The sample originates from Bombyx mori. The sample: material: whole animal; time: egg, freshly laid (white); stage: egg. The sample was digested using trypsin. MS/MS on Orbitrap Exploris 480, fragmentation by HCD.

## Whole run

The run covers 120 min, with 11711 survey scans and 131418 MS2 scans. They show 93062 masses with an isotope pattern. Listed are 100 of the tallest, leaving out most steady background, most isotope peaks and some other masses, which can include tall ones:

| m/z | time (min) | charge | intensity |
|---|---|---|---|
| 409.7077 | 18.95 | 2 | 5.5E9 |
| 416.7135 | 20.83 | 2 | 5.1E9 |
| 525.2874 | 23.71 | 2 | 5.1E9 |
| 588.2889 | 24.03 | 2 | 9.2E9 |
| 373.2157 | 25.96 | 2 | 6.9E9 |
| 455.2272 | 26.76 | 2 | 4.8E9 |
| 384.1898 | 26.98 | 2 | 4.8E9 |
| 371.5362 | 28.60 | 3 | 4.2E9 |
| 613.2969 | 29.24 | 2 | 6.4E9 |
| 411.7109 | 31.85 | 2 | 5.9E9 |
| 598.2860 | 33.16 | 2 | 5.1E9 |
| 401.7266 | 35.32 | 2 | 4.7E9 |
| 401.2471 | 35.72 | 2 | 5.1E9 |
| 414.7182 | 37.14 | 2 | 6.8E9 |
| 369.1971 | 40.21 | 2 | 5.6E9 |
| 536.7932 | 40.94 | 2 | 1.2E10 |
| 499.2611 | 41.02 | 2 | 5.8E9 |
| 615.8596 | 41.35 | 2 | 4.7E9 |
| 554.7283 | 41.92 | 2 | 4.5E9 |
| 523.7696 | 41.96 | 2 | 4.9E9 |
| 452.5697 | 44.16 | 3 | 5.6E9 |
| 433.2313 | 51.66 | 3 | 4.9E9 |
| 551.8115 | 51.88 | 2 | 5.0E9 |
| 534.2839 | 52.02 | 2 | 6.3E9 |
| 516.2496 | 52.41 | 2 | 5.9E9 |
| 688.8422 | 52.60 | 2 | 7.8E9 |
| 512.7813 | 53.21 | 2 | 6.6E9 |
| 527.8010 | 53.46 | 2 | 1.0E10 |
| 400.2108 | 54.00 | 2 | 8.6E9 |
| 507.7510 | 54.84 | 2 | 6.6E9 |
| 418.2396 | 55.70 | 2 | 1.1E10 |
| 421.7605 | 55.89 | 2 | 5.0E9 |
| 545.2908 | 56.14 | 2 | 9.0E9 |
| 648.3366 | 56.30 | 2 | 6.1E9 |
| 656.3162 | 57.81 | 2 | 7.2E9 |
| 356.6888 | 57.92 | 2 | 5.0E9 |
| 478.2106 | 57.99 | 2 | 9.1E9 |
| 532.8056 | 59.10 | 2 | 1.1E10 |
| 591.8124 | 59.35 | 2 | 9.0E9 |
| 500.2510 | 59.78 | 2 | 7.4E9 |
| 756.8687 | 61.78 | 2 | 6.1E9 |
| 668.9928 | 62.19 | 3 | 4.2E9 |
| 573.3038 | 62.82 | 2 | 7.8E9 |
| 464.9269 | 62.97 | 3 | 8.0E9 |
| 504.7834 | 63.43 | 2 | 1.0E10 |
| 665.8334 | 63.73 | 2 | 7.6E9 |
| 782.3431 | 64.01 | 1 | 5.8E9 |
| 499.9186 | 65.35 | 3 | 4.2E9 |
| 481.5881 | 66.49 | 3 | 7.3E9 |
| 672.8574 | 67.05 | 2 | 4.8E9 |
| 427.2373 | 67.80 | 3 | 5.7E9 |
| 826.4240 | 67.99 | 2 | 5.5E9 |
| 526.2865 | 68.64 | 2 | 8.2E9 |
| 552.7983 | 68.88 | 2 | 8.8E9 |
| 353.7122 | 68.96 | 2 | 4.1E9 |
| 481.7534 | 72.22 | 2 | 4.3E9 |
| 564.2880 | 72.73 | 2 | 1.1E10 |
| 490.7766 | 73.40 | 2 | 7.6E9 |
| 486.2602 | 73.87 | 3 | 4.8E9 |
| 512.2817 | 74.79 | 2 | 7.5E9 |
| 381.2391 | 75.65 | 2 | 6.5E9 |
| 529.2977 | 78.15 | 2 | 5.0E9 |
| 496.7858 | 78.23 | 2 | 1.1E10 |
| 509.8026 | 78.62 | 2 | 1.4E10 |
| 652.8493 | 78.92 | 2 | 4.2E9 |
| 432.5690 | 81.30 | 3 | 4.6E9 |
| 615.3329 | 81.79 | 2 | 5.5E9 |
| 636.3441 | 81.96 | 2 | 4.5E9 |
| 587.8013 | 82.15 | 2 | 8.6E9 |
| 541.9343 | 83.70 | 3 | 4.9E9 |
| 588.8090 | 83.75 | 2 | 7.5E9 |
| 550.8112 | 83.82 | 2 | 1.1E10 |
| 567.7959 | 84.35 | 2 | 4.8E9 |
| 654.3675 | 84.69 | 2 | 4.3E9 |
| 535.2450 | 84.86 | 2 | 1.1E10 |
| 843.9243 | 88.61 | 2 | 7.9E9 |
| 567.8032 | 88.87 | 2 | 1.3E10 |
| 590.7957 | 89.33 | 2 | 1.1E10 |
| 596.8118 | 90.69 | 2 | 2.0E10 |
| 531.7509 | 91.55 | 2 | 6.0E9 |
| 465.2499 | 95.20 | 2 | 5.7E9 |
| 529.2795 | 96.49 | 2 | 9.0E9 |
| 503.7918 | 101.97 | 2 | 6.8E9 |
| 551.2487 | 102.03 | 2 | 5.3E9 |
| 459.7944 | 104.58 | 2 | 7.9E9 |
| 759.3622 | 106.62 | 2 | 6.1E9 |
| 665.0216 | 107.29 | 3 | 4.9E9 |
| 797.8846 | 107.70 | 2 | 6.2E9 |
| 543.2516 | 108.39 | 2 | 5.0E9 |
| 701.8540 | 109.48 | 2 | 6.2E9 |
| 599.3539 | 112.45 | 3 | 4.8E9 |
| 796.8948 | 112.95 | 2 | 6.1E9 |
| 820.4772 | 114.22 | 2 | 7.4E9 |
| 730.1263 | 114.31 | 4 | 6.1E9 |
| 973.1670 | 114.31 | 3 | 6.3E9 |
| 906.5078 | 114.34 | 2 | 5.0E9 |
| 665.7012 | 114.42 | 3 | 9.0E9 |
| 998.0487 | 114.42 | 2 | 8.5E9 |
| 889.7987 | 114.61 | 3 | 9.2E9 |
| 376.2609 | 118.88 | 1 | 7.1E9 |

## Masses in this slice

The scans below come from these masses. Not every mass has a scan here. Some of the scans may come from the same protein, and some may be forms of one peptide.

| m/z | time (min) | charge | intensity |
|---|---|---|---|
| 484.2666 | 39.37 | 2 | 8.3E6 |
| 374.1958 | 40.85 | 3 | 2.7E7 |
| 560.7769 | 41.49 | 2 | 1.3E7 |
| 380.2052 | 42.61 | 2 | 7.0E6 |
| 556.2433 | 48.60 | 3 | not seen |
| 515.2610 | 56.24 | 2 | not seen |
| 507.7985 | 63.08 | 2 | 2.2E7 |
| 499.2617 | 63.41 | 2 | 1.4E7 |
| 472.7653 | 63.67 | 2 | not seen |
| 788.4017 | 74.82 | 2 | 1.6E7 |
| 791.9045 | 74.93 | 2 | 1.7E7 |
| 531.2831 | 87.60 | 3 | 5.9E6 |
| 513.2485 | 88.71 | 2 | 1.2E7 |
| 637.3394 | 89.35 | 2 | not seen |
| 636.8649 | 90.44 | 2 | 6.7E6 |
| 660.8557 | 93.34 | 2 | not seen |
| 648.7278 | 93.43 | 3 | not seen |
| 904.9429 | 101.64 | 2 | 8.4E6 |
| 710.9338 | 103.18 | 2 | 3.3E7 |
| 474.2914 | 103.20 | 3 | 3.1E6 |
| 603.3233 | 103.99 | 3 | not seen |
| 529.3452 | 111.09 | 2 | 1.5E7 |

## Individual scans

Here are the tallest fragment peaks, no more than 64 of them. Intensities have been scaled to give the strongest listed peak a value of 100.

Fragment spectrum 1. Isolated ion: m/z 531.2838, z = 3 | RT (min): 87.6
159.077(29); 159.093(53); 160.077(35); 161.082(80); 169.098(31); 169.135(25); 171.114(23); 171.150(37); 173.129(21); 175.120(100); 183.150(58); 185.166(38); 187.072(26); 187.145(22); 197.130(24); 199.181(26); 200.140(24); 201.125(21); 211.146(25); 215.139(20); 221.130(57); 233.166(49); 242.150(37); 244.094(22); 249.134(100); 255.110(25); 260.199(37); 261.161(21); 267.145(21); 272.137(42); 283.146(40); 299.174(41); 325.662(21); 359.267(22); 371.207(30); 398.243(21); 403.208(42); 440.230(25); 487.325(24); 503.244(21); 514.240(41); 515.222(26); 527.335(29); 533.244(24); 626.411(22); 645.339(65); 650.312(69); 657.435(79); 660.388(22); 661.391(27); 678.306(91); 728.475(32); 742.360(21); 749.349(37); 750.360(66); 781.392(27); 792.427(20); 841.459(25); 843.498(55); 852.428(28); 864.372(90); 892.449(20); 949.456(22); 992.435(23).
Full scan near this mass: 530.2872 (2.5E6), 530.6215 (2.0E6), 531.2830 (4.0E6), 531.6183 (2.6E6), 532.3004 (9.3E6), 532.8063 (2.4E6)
Marked peaks: 242.150 = int(AGL), 244.094 = int(DAG), 255.110 = b2-NH3, 260.199 = y2, 272.137 = b2, 299.174 = int(GLQ), 359.267 = y3, 371.207 = b3, 398.243 = int(GLQV), 487.325 = y4, 650.312 = a5, 657.435 = y6, 678.306 = b5, 728.475 = y7, 749.349 = b6, 843.498 = y8, 864.372 = b7, 992.435 = b9
Rank 1: DRVC(+57.02)FADAGLQVIK
Est. probability: 0.99
Close rivals: nothing close

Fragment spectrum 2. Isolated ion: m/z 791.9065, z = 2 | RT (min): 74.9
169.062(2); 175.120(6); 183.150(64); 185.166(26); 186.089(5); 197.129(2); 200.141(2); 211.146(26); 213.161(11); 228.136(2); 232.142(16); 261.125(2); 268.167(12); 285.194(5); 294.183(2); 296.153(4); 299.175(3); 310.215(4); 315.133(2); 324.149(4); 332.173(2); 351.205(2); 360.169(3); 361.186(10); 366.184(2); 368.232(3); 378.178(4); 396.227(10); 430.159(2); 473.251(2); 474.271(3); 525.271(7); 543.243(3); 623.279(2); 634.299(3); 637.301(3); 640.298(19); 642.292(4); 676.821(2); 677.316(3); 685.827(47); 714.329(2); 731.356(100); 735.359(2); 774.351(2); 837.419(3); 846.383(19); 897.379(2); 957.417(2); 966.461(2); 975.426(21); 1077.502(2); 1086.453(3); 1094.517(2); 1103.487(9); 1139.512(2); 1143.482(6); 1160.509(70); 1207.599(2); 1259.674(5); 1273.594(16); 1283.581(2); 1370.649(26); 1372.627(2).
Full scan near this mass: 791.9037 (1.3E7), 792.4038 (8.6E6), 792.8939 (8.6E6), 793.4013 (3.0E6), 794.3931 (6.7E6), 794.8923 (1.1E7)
Marked peaks: 175.120 = y1, 183.150 = int(PL-CO), 185.166 = a2, 186.089 = int(GQ), 197.129 = int(VP), 211.146 = int(PL), 213.161 = b2, 232.142 = y2, 268.167 = int(PLG), 299.175 = int(LGQ), 310.215 = b3, 315.133 = int(GQE), 361.186 = y3, 396.227 = int(PLGQ), 430.159 = int(GQED), 474.271 = y4, 525.271 = int(PLGQE), 543.243 = y9-H2O²⁺, 634.299 = y5, 637.301 = y11²⁺, 640.298 = int(PLGQED), 676.821 = y12-H2O²⁺, 677.316 = y12-NH3²⁺, 685.827 = y12²⁺, 714.329 = y6-NH3, 731.356 = y6, 735.359 = y13²⁺, 846.383 = y7, 957.417 = y8-H2O, 975.426 = y8, 1086.453 = y9-NH3, 1103.487 = y9, 1143.482 = y10-NH3, 1160.509 = y10, 1273.594 = y11, 1370.649 = y12
Rank 1: IVPLGQEDPC(+57.02)IEGR
Est. probability: 0.99
Close rivals: nothing close

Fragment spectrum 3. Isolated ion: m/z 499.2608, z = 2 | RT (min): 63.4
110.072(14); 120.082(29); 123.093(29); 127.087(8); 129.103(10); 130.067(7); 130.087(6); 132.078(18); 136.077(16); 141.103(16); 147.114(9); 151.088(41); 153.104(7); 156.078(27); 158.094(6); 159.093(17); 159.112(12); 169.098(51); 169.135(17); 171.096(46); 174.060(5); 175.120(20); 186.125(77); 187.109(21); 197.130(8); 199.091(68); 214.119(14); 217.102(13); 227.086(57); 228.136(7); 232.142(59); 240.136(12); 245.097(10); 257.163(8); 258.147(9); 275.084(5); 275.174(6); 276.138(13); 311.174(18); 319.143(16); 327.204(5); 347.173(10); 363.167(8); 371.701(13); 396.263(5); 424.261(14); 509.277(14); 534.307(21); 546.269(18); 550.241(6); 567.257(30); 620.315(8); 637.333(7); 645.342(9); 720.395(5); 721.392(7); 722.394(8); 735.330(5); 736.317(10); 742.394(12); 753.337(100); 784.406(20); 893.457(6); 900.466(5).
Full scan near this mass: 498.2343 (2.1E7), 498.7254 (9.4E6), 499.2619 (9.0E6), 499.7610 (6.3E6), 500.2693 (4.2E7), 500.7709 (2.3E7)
Marked peaks: 120.082 = immonium F, 129.103 = y1-H2O, 130.087 = y1-NH3, 147.114 = y1, 186.125 = a2, 214.119 = b2, 257.163 = y2-H2O, 258.147 = y2-NH3, 275.174 = y2, 509.277 = y4, 620.315 = y5-NH3, 637.333 = y5, 784.406 = y6
Rank 1: NVFQSFQK
Est. probability: 0.99
Close rivals: nothing close

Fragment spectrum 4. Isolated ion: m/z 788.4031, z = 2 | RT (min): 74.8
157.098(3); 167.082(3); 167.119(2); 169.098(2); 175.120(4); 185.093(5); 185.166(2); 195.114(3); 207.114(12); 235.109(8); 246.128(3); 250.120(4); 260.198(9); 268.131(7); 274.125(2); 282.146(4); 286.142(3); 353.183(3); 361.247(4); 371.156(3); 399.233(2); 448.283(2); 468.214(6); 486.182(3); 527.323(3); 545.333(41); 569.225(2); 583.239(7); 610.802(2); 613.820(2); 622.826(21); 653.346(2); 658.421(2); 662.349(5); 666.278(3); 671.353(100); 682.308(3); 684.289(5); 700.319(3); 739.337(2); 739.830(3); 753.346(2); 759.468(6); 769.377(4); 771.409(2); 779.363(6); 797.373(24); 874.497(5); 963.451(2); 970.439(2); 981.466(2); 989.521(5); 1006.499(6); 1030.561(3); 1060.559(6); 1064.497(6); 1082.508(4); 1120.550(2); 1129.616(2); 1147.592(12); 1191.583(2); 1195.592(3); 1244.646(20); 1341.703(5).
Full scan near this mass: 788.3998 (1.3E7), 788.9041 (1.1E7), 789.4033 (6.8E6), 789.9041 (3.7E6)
Marked peaks: 157.098 = int(PS-CO), 167.082 = int(PS-H2O), 167.119 = int(PP-CO), 169.098 = int(AP), 185.093 = int(PS), 195.114 = int(PP), 207.114 = a2, 235.109 = b2, 260.198 = y2, 268.131 = int(PST-H2O), 282.146 = int(PPS), 286.142 = int(PST), 353.183 = int(APPS), 361.247 = y3, 371.156 = int(PSAD), 448.283 = y4, 468.214 = int(PPSAD), 527.323 = y5-H2O, 545.333 = y5, 583.239 = int(PPSADD), 613.820 = y12-H2O²⁺, 622.826 = y12²⁺, 658.421 = y6, 662.349 = y13-H2O²⁺, 671.353 = y13²⁺, 759.468 = y7, 874.497 = y8, 989.521 = y9, 1060.559 = y10, 1147.592 = y11, 1244.646 = y12, 1341.703 = y13
Rank 1: YAPPSADDTIPSTLK
Est. probability: 0.99
Close rivals: nothing close

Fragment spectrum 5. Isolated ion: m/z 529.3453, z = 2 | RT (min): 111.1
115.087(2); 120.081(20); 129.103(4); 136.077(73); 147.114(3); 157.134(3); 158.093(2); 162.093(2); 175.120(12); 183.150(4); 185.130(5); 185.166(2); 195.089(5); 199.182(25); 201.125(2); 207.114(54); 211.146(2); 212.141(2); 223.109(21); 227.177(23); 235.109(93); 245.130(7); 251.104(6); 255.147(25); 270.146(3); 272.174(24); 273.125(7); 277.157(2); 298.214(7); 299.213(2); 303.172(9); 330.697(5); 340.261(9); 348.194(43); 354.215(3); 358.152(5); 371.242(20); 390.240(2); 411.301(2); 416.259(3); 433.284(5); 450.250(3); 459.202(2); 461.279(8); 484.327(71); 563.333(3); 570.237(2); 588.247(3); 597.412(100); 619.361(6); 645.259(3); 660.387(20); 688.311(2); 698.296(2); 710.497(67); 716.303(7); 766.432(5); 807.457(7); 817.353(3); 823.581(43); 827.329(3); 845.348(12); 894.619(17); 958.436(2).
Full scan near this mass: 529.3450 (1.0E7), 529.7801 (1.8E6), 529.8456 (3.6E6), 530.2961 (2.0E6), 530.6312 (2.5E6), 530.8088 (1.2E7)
Marked peaks: 136.077 = immonium Y, 157.134 = int(AL-CO), 158.093 = y1-NH3, 175.120 = y1, 185.130 = int(AL), 199.182 = int(LL-CO), 207.114 = a2, 227.177 = int(LL), 235.109 = b2, 255.147 = y2-NH3, 272.174 = y2, 298.214 = int(ALL), 299.213 = y5²⁺, 340.261 = int(LLI), 348.194 = b3, 354.215 = y3-NH3, 371.242 = y3, 411.301 = int(ALLI), 433.284 = a4, 461.279 = b4, 484.327 = y4, 597.412 = y5, 710.497 = y6, 823.581 = y7, 894.619 = y8
Rank 1: YALLILVPR
Est. probability: 0.99
Close rivals: nothing close

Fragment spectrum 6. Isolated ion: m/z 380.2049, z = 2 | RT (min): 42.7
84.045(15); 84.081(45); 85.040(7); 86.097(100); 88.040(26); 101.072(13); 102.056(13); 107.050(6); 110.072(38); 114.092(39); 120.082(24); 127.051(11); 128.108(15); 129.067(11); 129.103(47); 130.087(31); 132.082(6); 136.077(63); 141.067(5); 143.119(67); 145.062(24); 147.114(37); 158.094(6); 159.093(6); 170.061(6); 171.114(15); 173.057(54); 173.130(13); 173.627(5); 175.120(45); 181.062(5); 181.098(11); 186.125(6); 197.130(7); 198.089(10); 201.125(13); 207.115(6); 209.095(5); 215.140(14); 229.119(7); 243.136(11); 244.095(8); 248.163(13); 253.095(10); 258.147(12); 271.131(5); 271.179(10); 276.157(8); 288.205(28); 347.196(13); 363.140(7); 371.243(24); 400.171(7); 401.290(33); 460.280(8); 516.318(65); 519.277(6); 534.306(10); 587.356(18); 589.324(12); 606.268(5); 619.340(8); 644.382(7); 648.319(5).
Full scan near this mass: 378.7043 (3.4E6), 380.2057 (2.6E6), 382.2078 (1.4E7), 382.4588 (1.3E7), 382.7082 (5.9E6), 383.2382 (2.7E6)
Marked peaks: 86.097 = immonium L/I, 88.040 = a1, 145.062 = a2, 158.094 = y1-NH3, 173.057 = b2, 175.120 = y1, 244.095 = b3, 271.179 = y2-NH3, 288.205 = y2, 401.290 = y3, 516.318 = y4, 587.356 = y5, 644.382 = y6
Rank 1: DGADIIR
Est. probability: 0.99
Close rivals: nothing close

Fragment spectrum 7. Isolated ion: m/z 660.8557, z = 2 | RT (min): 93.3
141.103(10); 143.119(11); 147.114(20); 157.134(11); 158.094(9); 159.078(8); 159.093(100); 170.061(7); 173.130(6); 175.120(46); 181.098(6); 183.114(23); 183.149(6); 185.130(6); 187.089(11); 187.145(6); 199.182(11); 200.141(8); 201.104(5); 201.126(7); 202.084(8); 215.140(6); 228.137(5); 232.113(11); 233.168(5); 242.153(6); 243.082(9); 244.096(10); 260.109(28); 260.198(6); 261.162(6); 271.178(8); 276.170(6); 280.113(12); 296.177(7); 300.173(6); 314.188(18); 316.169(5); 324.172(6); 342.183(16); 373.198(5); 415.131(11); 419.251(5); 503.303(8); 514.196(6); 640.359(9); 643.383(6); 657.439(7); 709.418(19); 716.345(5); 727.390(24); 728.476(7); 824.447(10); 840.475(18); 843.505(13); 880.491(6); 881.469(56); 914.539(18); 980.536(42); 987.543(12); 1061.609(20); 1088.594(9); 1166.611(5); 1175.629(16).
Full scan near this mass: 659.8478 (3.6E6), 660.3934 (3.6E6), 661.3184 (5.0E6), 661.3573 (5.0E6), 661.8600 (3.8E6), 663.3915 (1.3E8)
Against scan 1, the neutral mass is about 271.13 Da lighter. The peaks in common include that scan's y2, y6, y7 and y8.
Marked peaks: 147.114 = y1, 232.113 = a2, 260.109 = b2, 260.198 = y2, 657.439 = y6, 728.476 = y7, 843.505 = y8, 914.539 = y9, 1061.609 = y10
Rank 1: VC(+57.02)FADAGLQVIK
Est. probability: 0.99
Close rivals: nothing close
Likely co-fragmented peptide: GTWSDAGMSTFLSHQVTR (3+), giving 159.078 = b2, 175.120 = y1, 276.170 = y2, 640.359 = y5, 727.390 = y6, 840.475 = y7, 987.543 = y8, 1088.594 = y9, 1175.629 = y10

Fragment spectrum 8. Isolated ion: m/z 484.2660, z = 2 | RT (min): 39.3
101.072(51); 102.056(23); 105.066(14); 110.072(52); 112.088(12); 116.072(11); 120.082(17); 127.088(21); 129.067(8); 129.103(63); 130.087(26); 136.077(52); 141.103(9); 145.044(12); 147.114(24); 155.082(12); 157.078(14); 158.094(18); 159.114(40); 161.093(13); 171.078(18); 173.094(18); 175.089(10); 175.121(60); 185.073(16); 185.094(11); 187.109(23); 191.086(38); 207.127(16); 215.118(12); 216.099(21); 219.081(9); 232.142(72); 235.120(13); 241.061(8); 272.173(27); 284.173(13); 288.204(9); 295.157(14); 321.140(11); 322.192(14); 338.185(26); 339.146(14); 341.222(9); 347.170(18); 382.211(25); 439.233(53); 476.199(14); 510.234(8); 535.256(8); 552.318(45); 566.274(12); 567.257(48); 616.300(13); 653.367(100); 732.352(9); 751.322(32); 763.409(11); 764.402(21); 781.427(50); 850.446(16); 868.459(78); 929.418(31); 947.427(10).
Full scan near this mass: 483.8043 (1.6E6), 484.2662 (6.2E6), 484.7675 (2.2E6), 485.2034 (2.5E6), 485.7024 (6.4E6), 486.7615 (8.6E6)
Marked peaks: 101.072 = immonium Q, 112.088 = immonium R-NH3, 136.077 = immonium Y, 158.094 = y1-NH3, 159.114 = a2, 175.121 = y1, 187.109 = b2, 338.185 = y2, 382.211 = y6-H2O²⁺, 439.233 = y3, 552.318 = y4, 653.367 = y5, 763.409 = y6-H2O, 764.402 = y6-NH3, 781.427 = y6, 850.446 = y7-H2O, 868.459 = y7
Rank 1: VSQTITYR
Est. probability: 0.99
Close rivals: nothing close

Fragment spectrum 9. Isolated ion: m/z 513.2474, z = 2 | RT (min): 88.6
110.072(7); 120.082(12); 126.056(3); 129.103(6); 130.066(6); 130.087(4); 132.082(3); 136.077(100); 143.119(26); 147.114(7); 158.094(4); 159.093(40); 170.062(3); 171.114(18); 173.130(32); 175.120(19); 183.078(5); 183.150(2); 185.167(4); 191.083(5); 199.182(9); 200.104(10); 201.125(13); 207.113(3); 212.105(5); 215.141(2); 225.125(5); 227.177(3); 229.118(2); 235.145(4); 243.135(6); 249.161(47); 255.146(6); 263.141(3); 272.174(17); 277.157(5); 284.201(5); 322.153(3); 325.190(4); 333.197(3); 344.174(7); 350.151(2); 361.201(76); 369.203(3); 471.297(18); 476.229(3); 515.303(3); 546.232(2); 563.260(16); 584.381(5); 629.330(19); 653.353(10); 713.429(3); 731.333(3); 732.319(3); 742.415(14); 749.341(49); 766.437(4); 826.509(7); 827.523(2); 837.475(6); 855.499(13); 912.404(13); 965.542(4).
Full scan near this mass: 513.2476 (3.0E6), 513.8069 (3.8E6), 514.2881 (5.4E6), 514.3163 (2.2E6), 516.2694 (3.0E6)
Marked peaks: 136.077 = immonium Y, 158.094 = y1-NH3, 159.093 = immonium W, 175.120 = y1, 249.161 = a2, 277.157 = b2, 344.174 = y2-NH3, 350.151 = int(YW), 361.201 = y2, 476.229 = y3, 546.232 = y4-NH3, 563.260 = y4, 731.333 = y5-H2O, 732.319 = y5-NH3, 749.341 = y5, 912.404 = y6
Rank 1: LYWSDWR
Est. probability: 0.99
Close rivals: nothing close
Likely co-fragmented peptide: AQVYIQAIGNLGHR (3+), giving 200.104 = b2, 369.203 = y3, 653.353 = y6, 766.437 = y7, 837.475 = y8

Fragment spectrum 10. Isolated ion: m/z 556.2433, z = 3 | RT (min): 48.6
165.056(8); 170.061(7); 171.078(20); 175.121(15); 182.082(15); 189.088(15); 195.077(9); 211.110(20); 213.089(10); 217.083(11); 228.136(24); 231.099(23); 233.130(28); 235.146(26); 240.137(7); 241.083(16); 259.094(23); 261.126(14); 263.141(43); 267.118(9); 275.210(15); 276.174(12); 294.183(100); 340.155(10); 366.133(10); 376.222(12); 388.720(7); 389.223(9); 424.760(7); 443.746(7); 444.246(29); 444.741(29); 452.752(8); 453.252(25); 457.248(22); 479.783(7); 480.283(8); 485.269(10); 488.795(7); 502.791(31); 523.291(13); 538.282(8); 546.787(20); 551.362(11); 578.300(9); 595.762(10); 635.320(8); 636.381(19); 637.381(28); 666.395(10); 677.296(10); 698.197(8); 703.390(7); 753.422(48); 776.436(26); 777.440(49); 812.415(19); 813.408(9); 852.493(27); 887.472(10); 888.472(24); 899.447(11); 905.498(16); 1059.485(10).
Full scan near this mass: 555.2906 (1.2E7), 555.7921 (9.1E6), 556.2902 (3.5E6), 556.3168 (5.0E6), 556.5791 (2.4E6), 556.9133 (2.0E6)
Marked peaks: 189.088 = a2, 217.083 = b2, 578.300 = y5, 595.762 = y10²⁺, 677.296 = y11²⁺, 812.415 = y7, 899.447 = y8, 1059.485 = y9
Rank 1: TDPYMC(+57.02)SPHASC(+57.02)IK
Est. probability: 0.90
Close rivals: nothing close

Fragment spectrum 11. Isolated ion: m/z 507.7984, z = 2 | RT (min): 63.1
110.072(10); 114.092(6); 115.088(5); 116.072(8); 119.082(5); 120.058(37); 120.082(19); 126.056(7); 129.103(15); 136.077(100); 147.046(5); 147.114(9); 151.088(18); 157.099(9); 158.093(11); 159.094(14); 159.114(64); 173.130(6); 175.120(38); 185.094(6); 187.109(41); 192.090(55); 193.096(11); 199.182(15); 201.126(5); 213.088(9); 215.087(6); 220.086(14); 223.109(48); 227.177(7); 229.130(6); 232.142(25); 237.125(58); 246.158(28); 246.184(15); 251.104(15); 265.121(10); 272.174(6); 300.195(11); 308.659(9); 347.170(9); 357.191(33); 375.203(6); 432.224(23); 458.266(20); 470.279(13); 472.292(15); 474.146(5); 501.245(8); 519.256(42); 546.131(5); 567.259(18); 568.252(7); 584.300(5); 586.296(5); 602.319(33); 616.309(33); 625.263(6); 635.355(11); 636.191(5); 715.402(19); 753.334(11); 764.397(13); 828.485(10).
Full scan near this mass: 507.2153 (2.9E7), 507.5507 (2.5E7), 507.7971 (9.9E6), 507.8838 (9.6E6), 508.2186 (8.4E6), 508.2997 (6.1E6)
Marked peaks: 129.103 = y1-H2O, 147.114 = y1, 159.114 = a2, 187.109 = b2, 246.184 = y2, 300.195 = b3, 458.266 = y4, 584.300 = y6-H2O, 602.319 = y6, 715.402 = y7, 828.485 = y8
Rank 1: SVLLGSPDVK
Est. probability: 0.99
Close rivals: nothing close

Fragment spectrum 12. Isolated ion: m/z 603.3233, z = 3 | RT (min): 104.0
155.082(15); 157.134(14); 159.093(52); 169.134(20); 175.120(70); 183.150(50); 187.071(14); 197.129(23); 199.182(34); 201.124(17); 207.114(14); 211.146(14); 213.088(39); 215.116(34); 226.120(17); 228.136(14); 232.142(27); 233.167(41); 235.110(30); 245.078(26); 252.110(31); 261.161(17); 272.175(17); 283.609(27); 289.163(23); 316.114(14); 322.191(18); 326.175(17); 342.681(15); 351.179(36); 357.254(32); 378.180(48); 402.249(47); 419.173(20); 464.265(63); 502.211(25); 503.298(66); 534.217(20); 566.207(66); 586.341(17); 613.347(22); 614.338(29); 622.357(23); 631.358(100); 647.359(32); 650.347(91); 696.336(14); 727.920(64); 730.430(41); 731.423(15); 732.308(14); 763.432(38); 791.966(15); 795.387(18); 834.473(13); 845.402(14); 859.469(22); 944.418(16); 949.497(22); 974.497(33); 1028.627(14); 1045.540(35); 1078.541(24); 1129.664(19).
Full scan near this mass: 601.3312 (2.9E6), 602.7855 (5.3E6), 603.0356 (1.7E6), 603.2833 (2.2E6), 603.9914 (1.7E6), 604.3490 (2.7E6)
Marked peaks: 159.093 = immonium W, 175.120 = y1, 215.116 = y2-NH3, 228.136 = int(VQ), 232.142 = y2, 245.078 = int(DE), 252.110 = b2, 316.114 = int(ADE), 351.179 = b3, 402.249 = y4, 464.265 = b4, 503.298 = y5, 613.347 = y6-H2O, 631.358 = y6, 650.347 = b5, 730.430 = y7, 763.432 = b6, 834.473 = b7, 859.469 = y8, 949.497 = b8, 974.497 = y9, 1045.540 = y10, 1078.541 = b9
Rank 1: HNVLWIADEVQTGLGR
Est. probability: 0.99
Close rivals: nothing close

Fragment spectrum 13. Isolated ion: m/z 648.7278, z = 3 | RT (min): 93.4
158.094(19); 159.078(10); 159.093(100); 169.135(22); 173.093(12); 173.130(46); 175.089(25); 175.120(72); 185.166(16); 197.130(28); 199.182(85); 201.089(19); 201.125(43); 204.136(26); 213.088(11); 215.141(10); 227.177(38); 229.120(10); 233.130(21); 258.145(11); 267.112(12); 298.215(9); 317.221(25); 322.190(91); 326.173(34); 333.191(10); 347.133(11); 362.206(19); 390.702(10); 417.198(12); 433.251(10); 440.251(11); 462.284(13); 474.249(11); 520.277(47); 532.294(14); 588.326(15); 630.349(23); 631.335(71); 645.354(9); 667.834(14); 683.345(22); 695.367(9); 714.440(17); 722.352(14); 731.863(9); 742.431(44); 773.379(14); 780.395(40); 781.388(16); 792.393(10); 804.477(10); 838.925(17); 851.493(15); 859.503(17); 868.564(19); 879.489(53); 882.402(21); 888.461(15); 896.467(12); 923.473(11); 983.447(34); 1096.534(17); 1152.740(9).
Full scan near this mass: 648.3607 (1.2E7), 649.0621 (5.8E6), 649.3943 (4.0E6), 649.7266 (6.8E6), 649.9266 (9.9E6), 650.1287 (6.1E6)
Marked peaks: 199.182 = a2, 204.136 = y2, 227.177 = b2, 298.215 = b3, 317.221 = y3, 859.503 = y16²⁺, 868.564 = y8, 1152.740 = y11
Rank 1: LLAVEHEGVKPDILILGK
Est. probability: 0.90
Close rivals: nothing close

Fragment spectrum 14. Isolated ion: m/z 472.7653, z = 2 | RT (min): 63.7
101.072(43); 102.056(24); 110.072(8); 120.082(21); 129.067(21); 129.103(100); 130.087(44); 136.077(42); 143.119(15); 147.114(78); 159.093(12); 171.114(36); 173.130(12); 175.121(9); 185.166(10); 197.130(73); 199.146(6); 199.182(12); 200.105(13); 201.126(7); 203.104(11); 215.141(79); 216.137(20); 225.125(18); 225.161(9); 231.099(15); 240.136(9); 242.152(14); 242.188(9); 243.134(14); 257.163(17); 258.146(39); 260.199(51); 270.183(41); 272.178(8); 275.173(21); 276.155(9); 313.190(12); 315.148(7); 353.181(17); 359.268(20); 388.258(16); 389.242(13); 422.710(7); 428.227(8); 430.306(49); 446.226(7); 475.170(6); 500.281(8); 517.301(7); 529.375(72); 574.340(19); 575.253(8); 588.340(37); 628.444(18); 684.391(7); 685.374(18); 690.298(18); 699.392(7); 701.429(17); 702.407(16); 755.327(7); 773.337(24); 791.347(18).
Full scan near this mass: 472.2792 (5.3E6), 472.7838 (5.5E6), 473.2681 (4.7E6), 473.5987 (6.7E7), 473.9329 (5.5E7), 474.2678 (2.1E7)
Marked peaks: 101.072 = immonium Q, 102.056 = a1, 129.103 = y1-H2O, 130.087 = y1-NH3, 147.114 = y1, 159.093 = immonium W, 215.141 = a2, 225.125 = b2-H2O, 243.134 = b2, 257.163 = y2-H2O, 258.146 = y2-NH3, 275.173 = y2, 353.181 = b3-H2O, 388.258 = y3, 574.340 = y4, 685.374 = y5-NH3
Rank 1: EIQWIQK
Est. probability: 0.99
Close rivals: nothing close
Likely co-fragmented peptide: SKTEEDTVVAVLK (3+), giving 216.137 = b2, 260.199 = y2, 359.268 = y3, 430.306 = y4, 446.226 = b4, 529.375 = y5, 628.444 = y6, 690.298 = b6, 791.347 = b7

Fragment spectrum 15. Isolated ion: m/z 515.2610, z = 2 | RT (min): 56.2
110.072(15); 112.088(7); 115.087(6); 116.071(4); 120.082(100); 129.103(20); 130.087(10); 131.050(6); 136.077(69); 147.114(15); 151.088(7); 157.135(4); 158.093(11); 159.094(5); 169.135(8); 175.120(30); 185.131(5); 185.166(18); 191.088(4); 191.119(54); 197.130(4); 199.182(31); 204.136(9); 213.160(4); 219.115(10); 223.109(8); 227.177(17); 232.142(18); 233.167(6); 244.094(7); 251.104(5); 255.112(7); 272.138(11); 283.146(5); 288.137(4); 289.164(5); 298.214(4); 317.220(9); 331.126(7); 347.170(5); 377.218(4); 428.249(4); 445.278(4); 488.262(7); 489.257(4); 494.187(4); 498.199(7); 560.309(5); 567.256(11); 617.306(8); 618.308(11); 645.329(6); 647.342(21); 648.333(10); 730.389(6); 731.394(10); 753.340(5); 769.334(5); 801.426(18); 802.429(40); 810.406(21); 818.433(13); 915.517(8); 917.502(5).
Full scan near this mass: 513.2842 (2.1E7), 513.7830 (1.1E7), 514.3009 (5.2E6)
Marked peaks: 120.082 = immonium F, 129.103 = y1-H2O, 130.087 = y1-NH3, 136.077 = immonium Y, 147.114 = y1, 191.119 = a2, 204.136 = y2, 219.115 = b2, 223.109 = int(YS-CO), 244.094 = int(DQ), 251.104 = int(YS), 317.220 = y3, 331.126 = int(SDQ), 445.278 = y4, 560.309 = y5, 647.342 = y6, 810.406 = y7
Rank 1: AFYSDQLGK picked at isotope +1
Est. probability: 0.99
Close rivals: nothing close

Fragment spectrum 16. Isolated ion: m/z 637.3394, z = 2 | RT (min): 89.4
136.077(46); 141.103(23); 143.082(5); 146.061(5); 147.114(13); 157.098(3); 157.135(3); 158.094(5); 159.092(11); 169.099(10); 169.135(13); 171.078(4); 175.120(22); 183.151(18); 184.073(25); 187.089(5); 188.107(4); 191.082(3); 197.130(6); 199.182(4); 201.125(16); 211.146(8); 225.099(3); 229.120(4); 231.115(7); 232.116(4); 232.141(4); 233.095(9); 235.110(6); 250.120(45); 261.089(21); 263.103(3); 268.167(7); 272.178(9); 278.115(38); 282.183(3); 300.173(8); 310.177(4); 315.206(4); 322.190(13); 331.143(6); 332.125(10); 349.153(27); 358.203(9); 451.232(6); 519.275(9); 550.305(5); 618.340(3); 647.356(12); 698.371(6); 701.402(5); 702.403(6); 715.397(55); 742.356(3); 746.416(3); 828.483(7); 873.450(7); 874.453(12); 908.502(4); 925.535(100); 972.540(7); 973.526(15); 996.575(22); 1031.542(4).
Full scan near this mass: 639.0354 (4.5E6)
Marked peaks: 136.077 = immonium Y, 141.103 = int(AP-CO), 158.094 = y1-NH3, 169.099 = int(AP), 169.135 = int(PV-CO), 175.120 = y1, 183.151 = int(PL-CO), 197.130 = int(PV), 211.146 = int(PL), 235.110 = int(YA), 250.120 = a2, 261.089 = b2-NH3, 268.167 = int(PVA), 278.115 = b2, 282.183 = int(APL), 331.143 = b3-H2O, 332.125 = b3-NH3, 349.153 = b3, 358.203 = y6²⁺, 519.275 = y4, 618.340 = y5, 698.371 = y6-NH3, 715.397 = y6, 828.483 = y7, 908.502 = y8-NH3, 925.535 = y8, 996.575 = y9
Rank 1: NYAPLPVALC(+57.02)R
Est. probability: 0.90
Close rivals: nothing close

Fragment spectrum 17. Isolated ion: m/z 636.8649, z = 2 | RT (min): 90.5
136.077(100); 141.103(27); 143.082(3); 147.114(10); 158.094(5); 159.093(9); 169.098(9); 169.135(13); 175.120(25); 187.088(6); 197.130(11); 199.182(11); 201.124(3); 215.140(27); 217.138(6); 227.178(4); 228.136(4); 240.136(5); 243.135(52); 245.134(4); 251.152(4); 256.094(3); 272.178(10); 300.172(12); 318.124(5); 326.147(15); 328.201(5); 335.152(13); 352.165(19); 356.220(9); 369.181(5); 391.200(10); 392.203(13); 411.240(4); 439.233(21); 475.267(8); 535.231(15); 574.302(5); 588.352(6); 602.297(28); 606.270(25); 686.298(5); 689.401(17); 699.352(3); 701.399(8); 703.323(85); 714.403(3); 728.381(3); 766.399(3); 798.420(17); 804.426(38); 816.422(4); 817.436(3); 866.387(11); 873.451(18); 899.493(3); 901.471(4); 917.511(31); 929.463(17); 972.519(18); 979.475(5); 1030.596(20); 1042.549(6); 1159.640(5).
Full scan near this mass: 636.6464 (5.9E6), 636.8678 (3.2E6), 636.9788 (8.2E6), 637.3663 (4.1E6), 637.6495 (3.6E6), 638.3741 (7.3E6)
Marked peaks: 158.094 = y1-NH3, 175.120 = y1, 215.140 = a2, 243.135 = b2, 356.220 = b3, 475.267 = y4, 588.352 = y5, 689.401 = y6, 804.426 = y7, 899.493 = y8-H2O, 917.511 = y8, 1030.596 = y9, 1159.640 = y10
Rank 1: IEIIDTITQAR
Est. probability: 0.99
Close rivals: nothing close
Likely co-fragmented peptide: TSHLYPVMLYPAAEC(+57.02)R (3+), giving 326.147 = b3, 335.152 = y2, 439.233 = b4, 535.231 = y4, 602.297 = b5, 606.270 = y5, 699.352 = b6, 703.323 = y6, 798.420 = b7, 866.387 = y7, 929.463 = b8, 979.475 = y8, 1042.549 = b9

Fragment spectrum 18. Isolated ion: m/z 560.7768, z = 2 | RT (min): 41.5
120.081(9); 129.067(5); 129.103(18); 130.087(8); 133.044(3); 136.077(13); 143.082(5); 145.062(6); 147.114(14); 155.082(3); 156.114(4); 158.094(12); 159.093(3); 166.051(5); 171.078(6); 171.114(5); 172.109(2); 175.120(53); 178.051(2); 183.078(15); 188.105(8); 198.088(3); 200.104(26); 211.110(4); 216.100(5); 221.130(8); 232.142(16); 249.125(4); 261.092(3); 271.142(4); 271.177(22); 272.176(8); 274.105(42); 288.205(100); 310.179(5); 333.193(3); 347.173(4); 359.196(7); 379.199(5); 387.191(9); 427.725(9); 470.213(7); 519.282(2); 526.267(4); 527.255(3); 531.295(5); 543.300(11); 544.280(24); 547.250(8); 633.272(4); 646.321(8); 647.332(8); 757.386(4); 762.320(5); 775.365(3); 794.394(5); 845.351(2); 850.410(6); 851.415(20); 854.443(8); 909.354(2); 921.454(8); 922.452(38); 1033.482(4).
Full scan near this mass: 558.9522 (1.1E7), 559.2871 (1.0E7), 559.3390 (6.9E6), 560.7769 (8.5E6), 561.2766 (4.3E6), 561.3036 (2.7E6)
Marked peaks: 120.081 = immonium F, 158.094 = y1-NH3, 172.109 = a2, 175.120 = y1, 183.078 = b2-NH3, 200.104 = b2, 232.142 = y2, 271.142 = b3, 347.173 = y3, 547.250 = y5, 646.321 = y6, 850.410 = y8, 921.454 = y9
Rank 1: AQAGFVAEDGR
Est. probability: 0.99
Close rivals: nothing close

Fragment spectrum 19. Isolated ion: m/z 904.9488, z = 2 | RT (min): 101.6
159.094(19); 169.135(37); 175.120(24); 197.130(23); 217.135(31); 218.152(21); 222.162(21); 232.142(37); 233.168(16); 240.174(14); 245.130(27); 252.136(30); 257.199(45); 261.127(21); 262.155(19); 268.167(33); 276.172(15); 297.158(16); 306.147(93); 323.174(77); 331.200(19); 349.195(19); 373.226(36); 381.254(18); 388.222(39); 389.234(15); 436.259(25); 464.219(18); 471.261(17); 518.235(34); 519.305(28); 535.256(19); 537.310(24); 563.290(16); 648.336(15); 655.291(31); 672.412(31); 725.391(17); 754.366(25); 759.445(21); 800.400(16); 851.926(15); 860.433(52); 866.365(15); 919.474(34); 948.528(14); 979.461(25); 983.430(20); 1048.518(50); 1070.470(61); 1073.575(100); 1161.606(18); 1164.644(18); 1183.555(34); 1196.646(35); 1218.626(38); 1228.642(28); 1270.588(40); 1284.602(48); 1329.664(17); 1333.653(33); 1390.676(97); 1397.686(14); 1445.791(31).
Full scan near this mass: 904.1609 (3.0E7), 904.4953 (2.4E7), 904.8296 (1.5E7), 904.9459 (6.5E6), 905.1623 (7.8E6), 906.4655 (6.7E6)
Marked peaks: 175.120 = y1, 245.130 = y2-NH3, 262.155 = y2, 306.147 = b3, 672.412 = y6, 759.445 = y7, 919.474 = y8, 1048.518 = y9, 1161.606 = y10, 1218.626 = y11, 1333.653 = y12, 1390.676 = y13
Rank 1: TGFIGN(+0.98)GIEC(+57.02)SPLSISR
Est. probability: 0.99
Close rivals: nothing close

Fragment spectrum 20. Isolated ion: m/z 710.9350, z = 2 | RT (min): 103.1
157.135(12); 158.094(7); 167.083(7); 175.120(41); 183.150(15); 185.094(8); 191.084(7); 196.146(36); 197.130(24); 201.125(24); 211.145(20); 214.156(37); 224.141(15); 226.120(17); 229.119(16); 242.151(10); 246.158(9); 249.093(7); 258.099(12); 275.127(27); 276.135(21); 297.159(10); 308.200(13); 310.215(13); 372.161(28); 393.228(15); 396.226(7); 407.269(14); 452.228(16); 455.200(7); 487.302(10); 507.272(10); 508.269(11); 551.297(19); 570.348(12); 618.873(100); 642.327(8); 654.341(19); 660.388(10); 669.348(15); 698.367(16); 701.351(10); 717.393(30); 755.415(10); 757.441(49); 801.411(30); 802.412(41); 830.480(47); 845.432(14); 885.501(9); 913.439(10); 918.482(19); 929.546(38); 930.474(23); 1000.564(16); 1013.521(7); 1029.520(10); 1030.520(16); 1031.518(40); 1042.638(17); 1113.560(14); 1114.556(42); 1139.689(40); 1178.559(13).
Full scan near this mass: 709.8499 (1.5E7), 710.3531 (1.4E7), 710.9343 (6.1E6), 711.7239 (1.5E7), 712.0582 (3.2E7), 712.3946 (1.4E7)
Marked peaks: 157.135 = a2, 158.094 = y1-NH3, 175.120 = y1, 308.200 = int(PPL), 310.215 = int(PLV), 407.269 = int(PPLV), 487.302 = y4, 570.348 = y10²⁺, 618.873 = y11²⁺, 717.393 = y6, 830.480 = y7, 929.546 = y8, 1042.638 = y9, 1139.689 = y10
Rank 1: LAPPLVITEAQIR
Est. probability: 0.99
Close rivals: nothing close
Likely co-fragmented peptide: QIM(+15.99)TQFFNFAR (2+), giving 242.151 = b2, 246.158 = y2, 393.228 = y3, 507.272 = y4, 654.341 = y5, 801.411 = y6, 1030.520 = y8

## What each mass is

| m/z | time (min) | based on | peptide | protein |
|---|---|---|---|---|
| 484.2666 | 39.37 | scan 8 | VSQTITYR | Nidogen (A0A8R2G7Q2) |
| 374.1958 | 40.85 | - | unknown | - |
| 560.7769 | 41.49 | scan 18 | AQAGFVAEDGR | Nidogen (A0A8R2G7Q2) |
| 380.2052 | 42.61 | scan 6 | DGADIIR | Ornithine aminotransferase (A0A8R2ASW3) |
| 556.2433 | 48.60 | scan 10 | TDPYMC(+57.02)SPHASC(+57.02)IK | Nidogen (A0A8R2G7Q2) |
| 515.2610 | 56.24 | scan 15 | AFYSDQLGK picked at isotope +1 | Ornithine aminotransferase (A0A8R2ASW3) |
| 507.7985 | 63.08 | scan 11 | SVLLGSPDVK | Nidogen (A0A8R2G7Q2) |
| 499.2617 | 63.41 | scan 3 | NVFQSFQK | Ornithine aminotransferase (A0A8R2ASW3) |
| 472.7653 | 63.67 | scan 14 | EIQWIQK | Nidogen (A0A8R2G7Q2) |
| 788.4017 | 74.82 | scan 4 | YAPPSADDTIPSTLK | Nidogen (A0A8R2G7Q2) |
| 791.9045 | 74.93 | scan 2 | IVPLGQEDPC(+57.02)IEGR | Nidogen (A0A8R2G7Q2) |
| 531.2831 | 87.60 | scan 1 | DRVC(+57.02)FADAGLQVIK | Nidogen (A0A8R2G7Q2) |
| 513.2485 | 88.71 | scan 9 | LYWSDWR | Nidogen (A0A8R2G7Q2) |
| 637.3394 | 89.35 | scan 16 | NYAPLPVALC(+57.02)R | Ornithine aminotransferase (A0A8R2ASW3) |
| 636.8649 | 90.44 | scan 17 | IEIIDTITQAR | Nidogen (A0A8R2G7Q2) |
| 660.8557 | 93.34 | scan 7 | VC(+57.02)FADAGLQVIK | Nidogen (A0A8R2G7Q2) |
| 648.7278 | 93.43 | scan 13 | LLAVEHEGVKPDILILGK | Ornithine aminotransferase (A0A8R2ASW3) |
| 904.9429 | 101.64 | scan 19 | TGFIGN(+0.98)GIEC(+57.02)SPLSISR | Nidogen (A0A8R2G7Q2) |
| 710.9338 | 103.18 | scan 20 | LAPPLVITEAQIR | Ornithine aminotransferase (A0A8R2ASW3) |
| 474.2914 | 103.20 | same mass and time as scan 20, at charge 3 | LAPPLVITEAQIR | Ornithine aminotransferase (A0A8R2ASW3) |
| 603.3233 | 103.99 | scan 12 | HNVLWIADEVQTGLGR | Ornithine aminotransferase (A0A8R2ASW3) |
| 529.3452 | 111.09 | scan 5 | YALLILVPR | Serpin-10 (C0J8G0) |

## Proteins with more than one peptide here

- Scans 1, 2, 4, 7, 8, 9, 10, 11, 14, 17, 18 and 19: 12 peptides of Nidogen (100286769, A0A8R2G7Q2). These scans cover residues 179-185, 197-207, 475-482, 486-500, 523-536, 603-619, 957-970, 1155-1164, 1176-1189, 1218-1224 and 1228-1238 of its 1299 residues.
- Scans 3, 6, 12, 13, 15, 16 and 20: 7 peptides of Ornithine aminotransferase (101738901, A0A8R2ASW3). These scans cover residues 22-32, 82-90, 224-239, 243-260 and 380-407 of its 407 residues.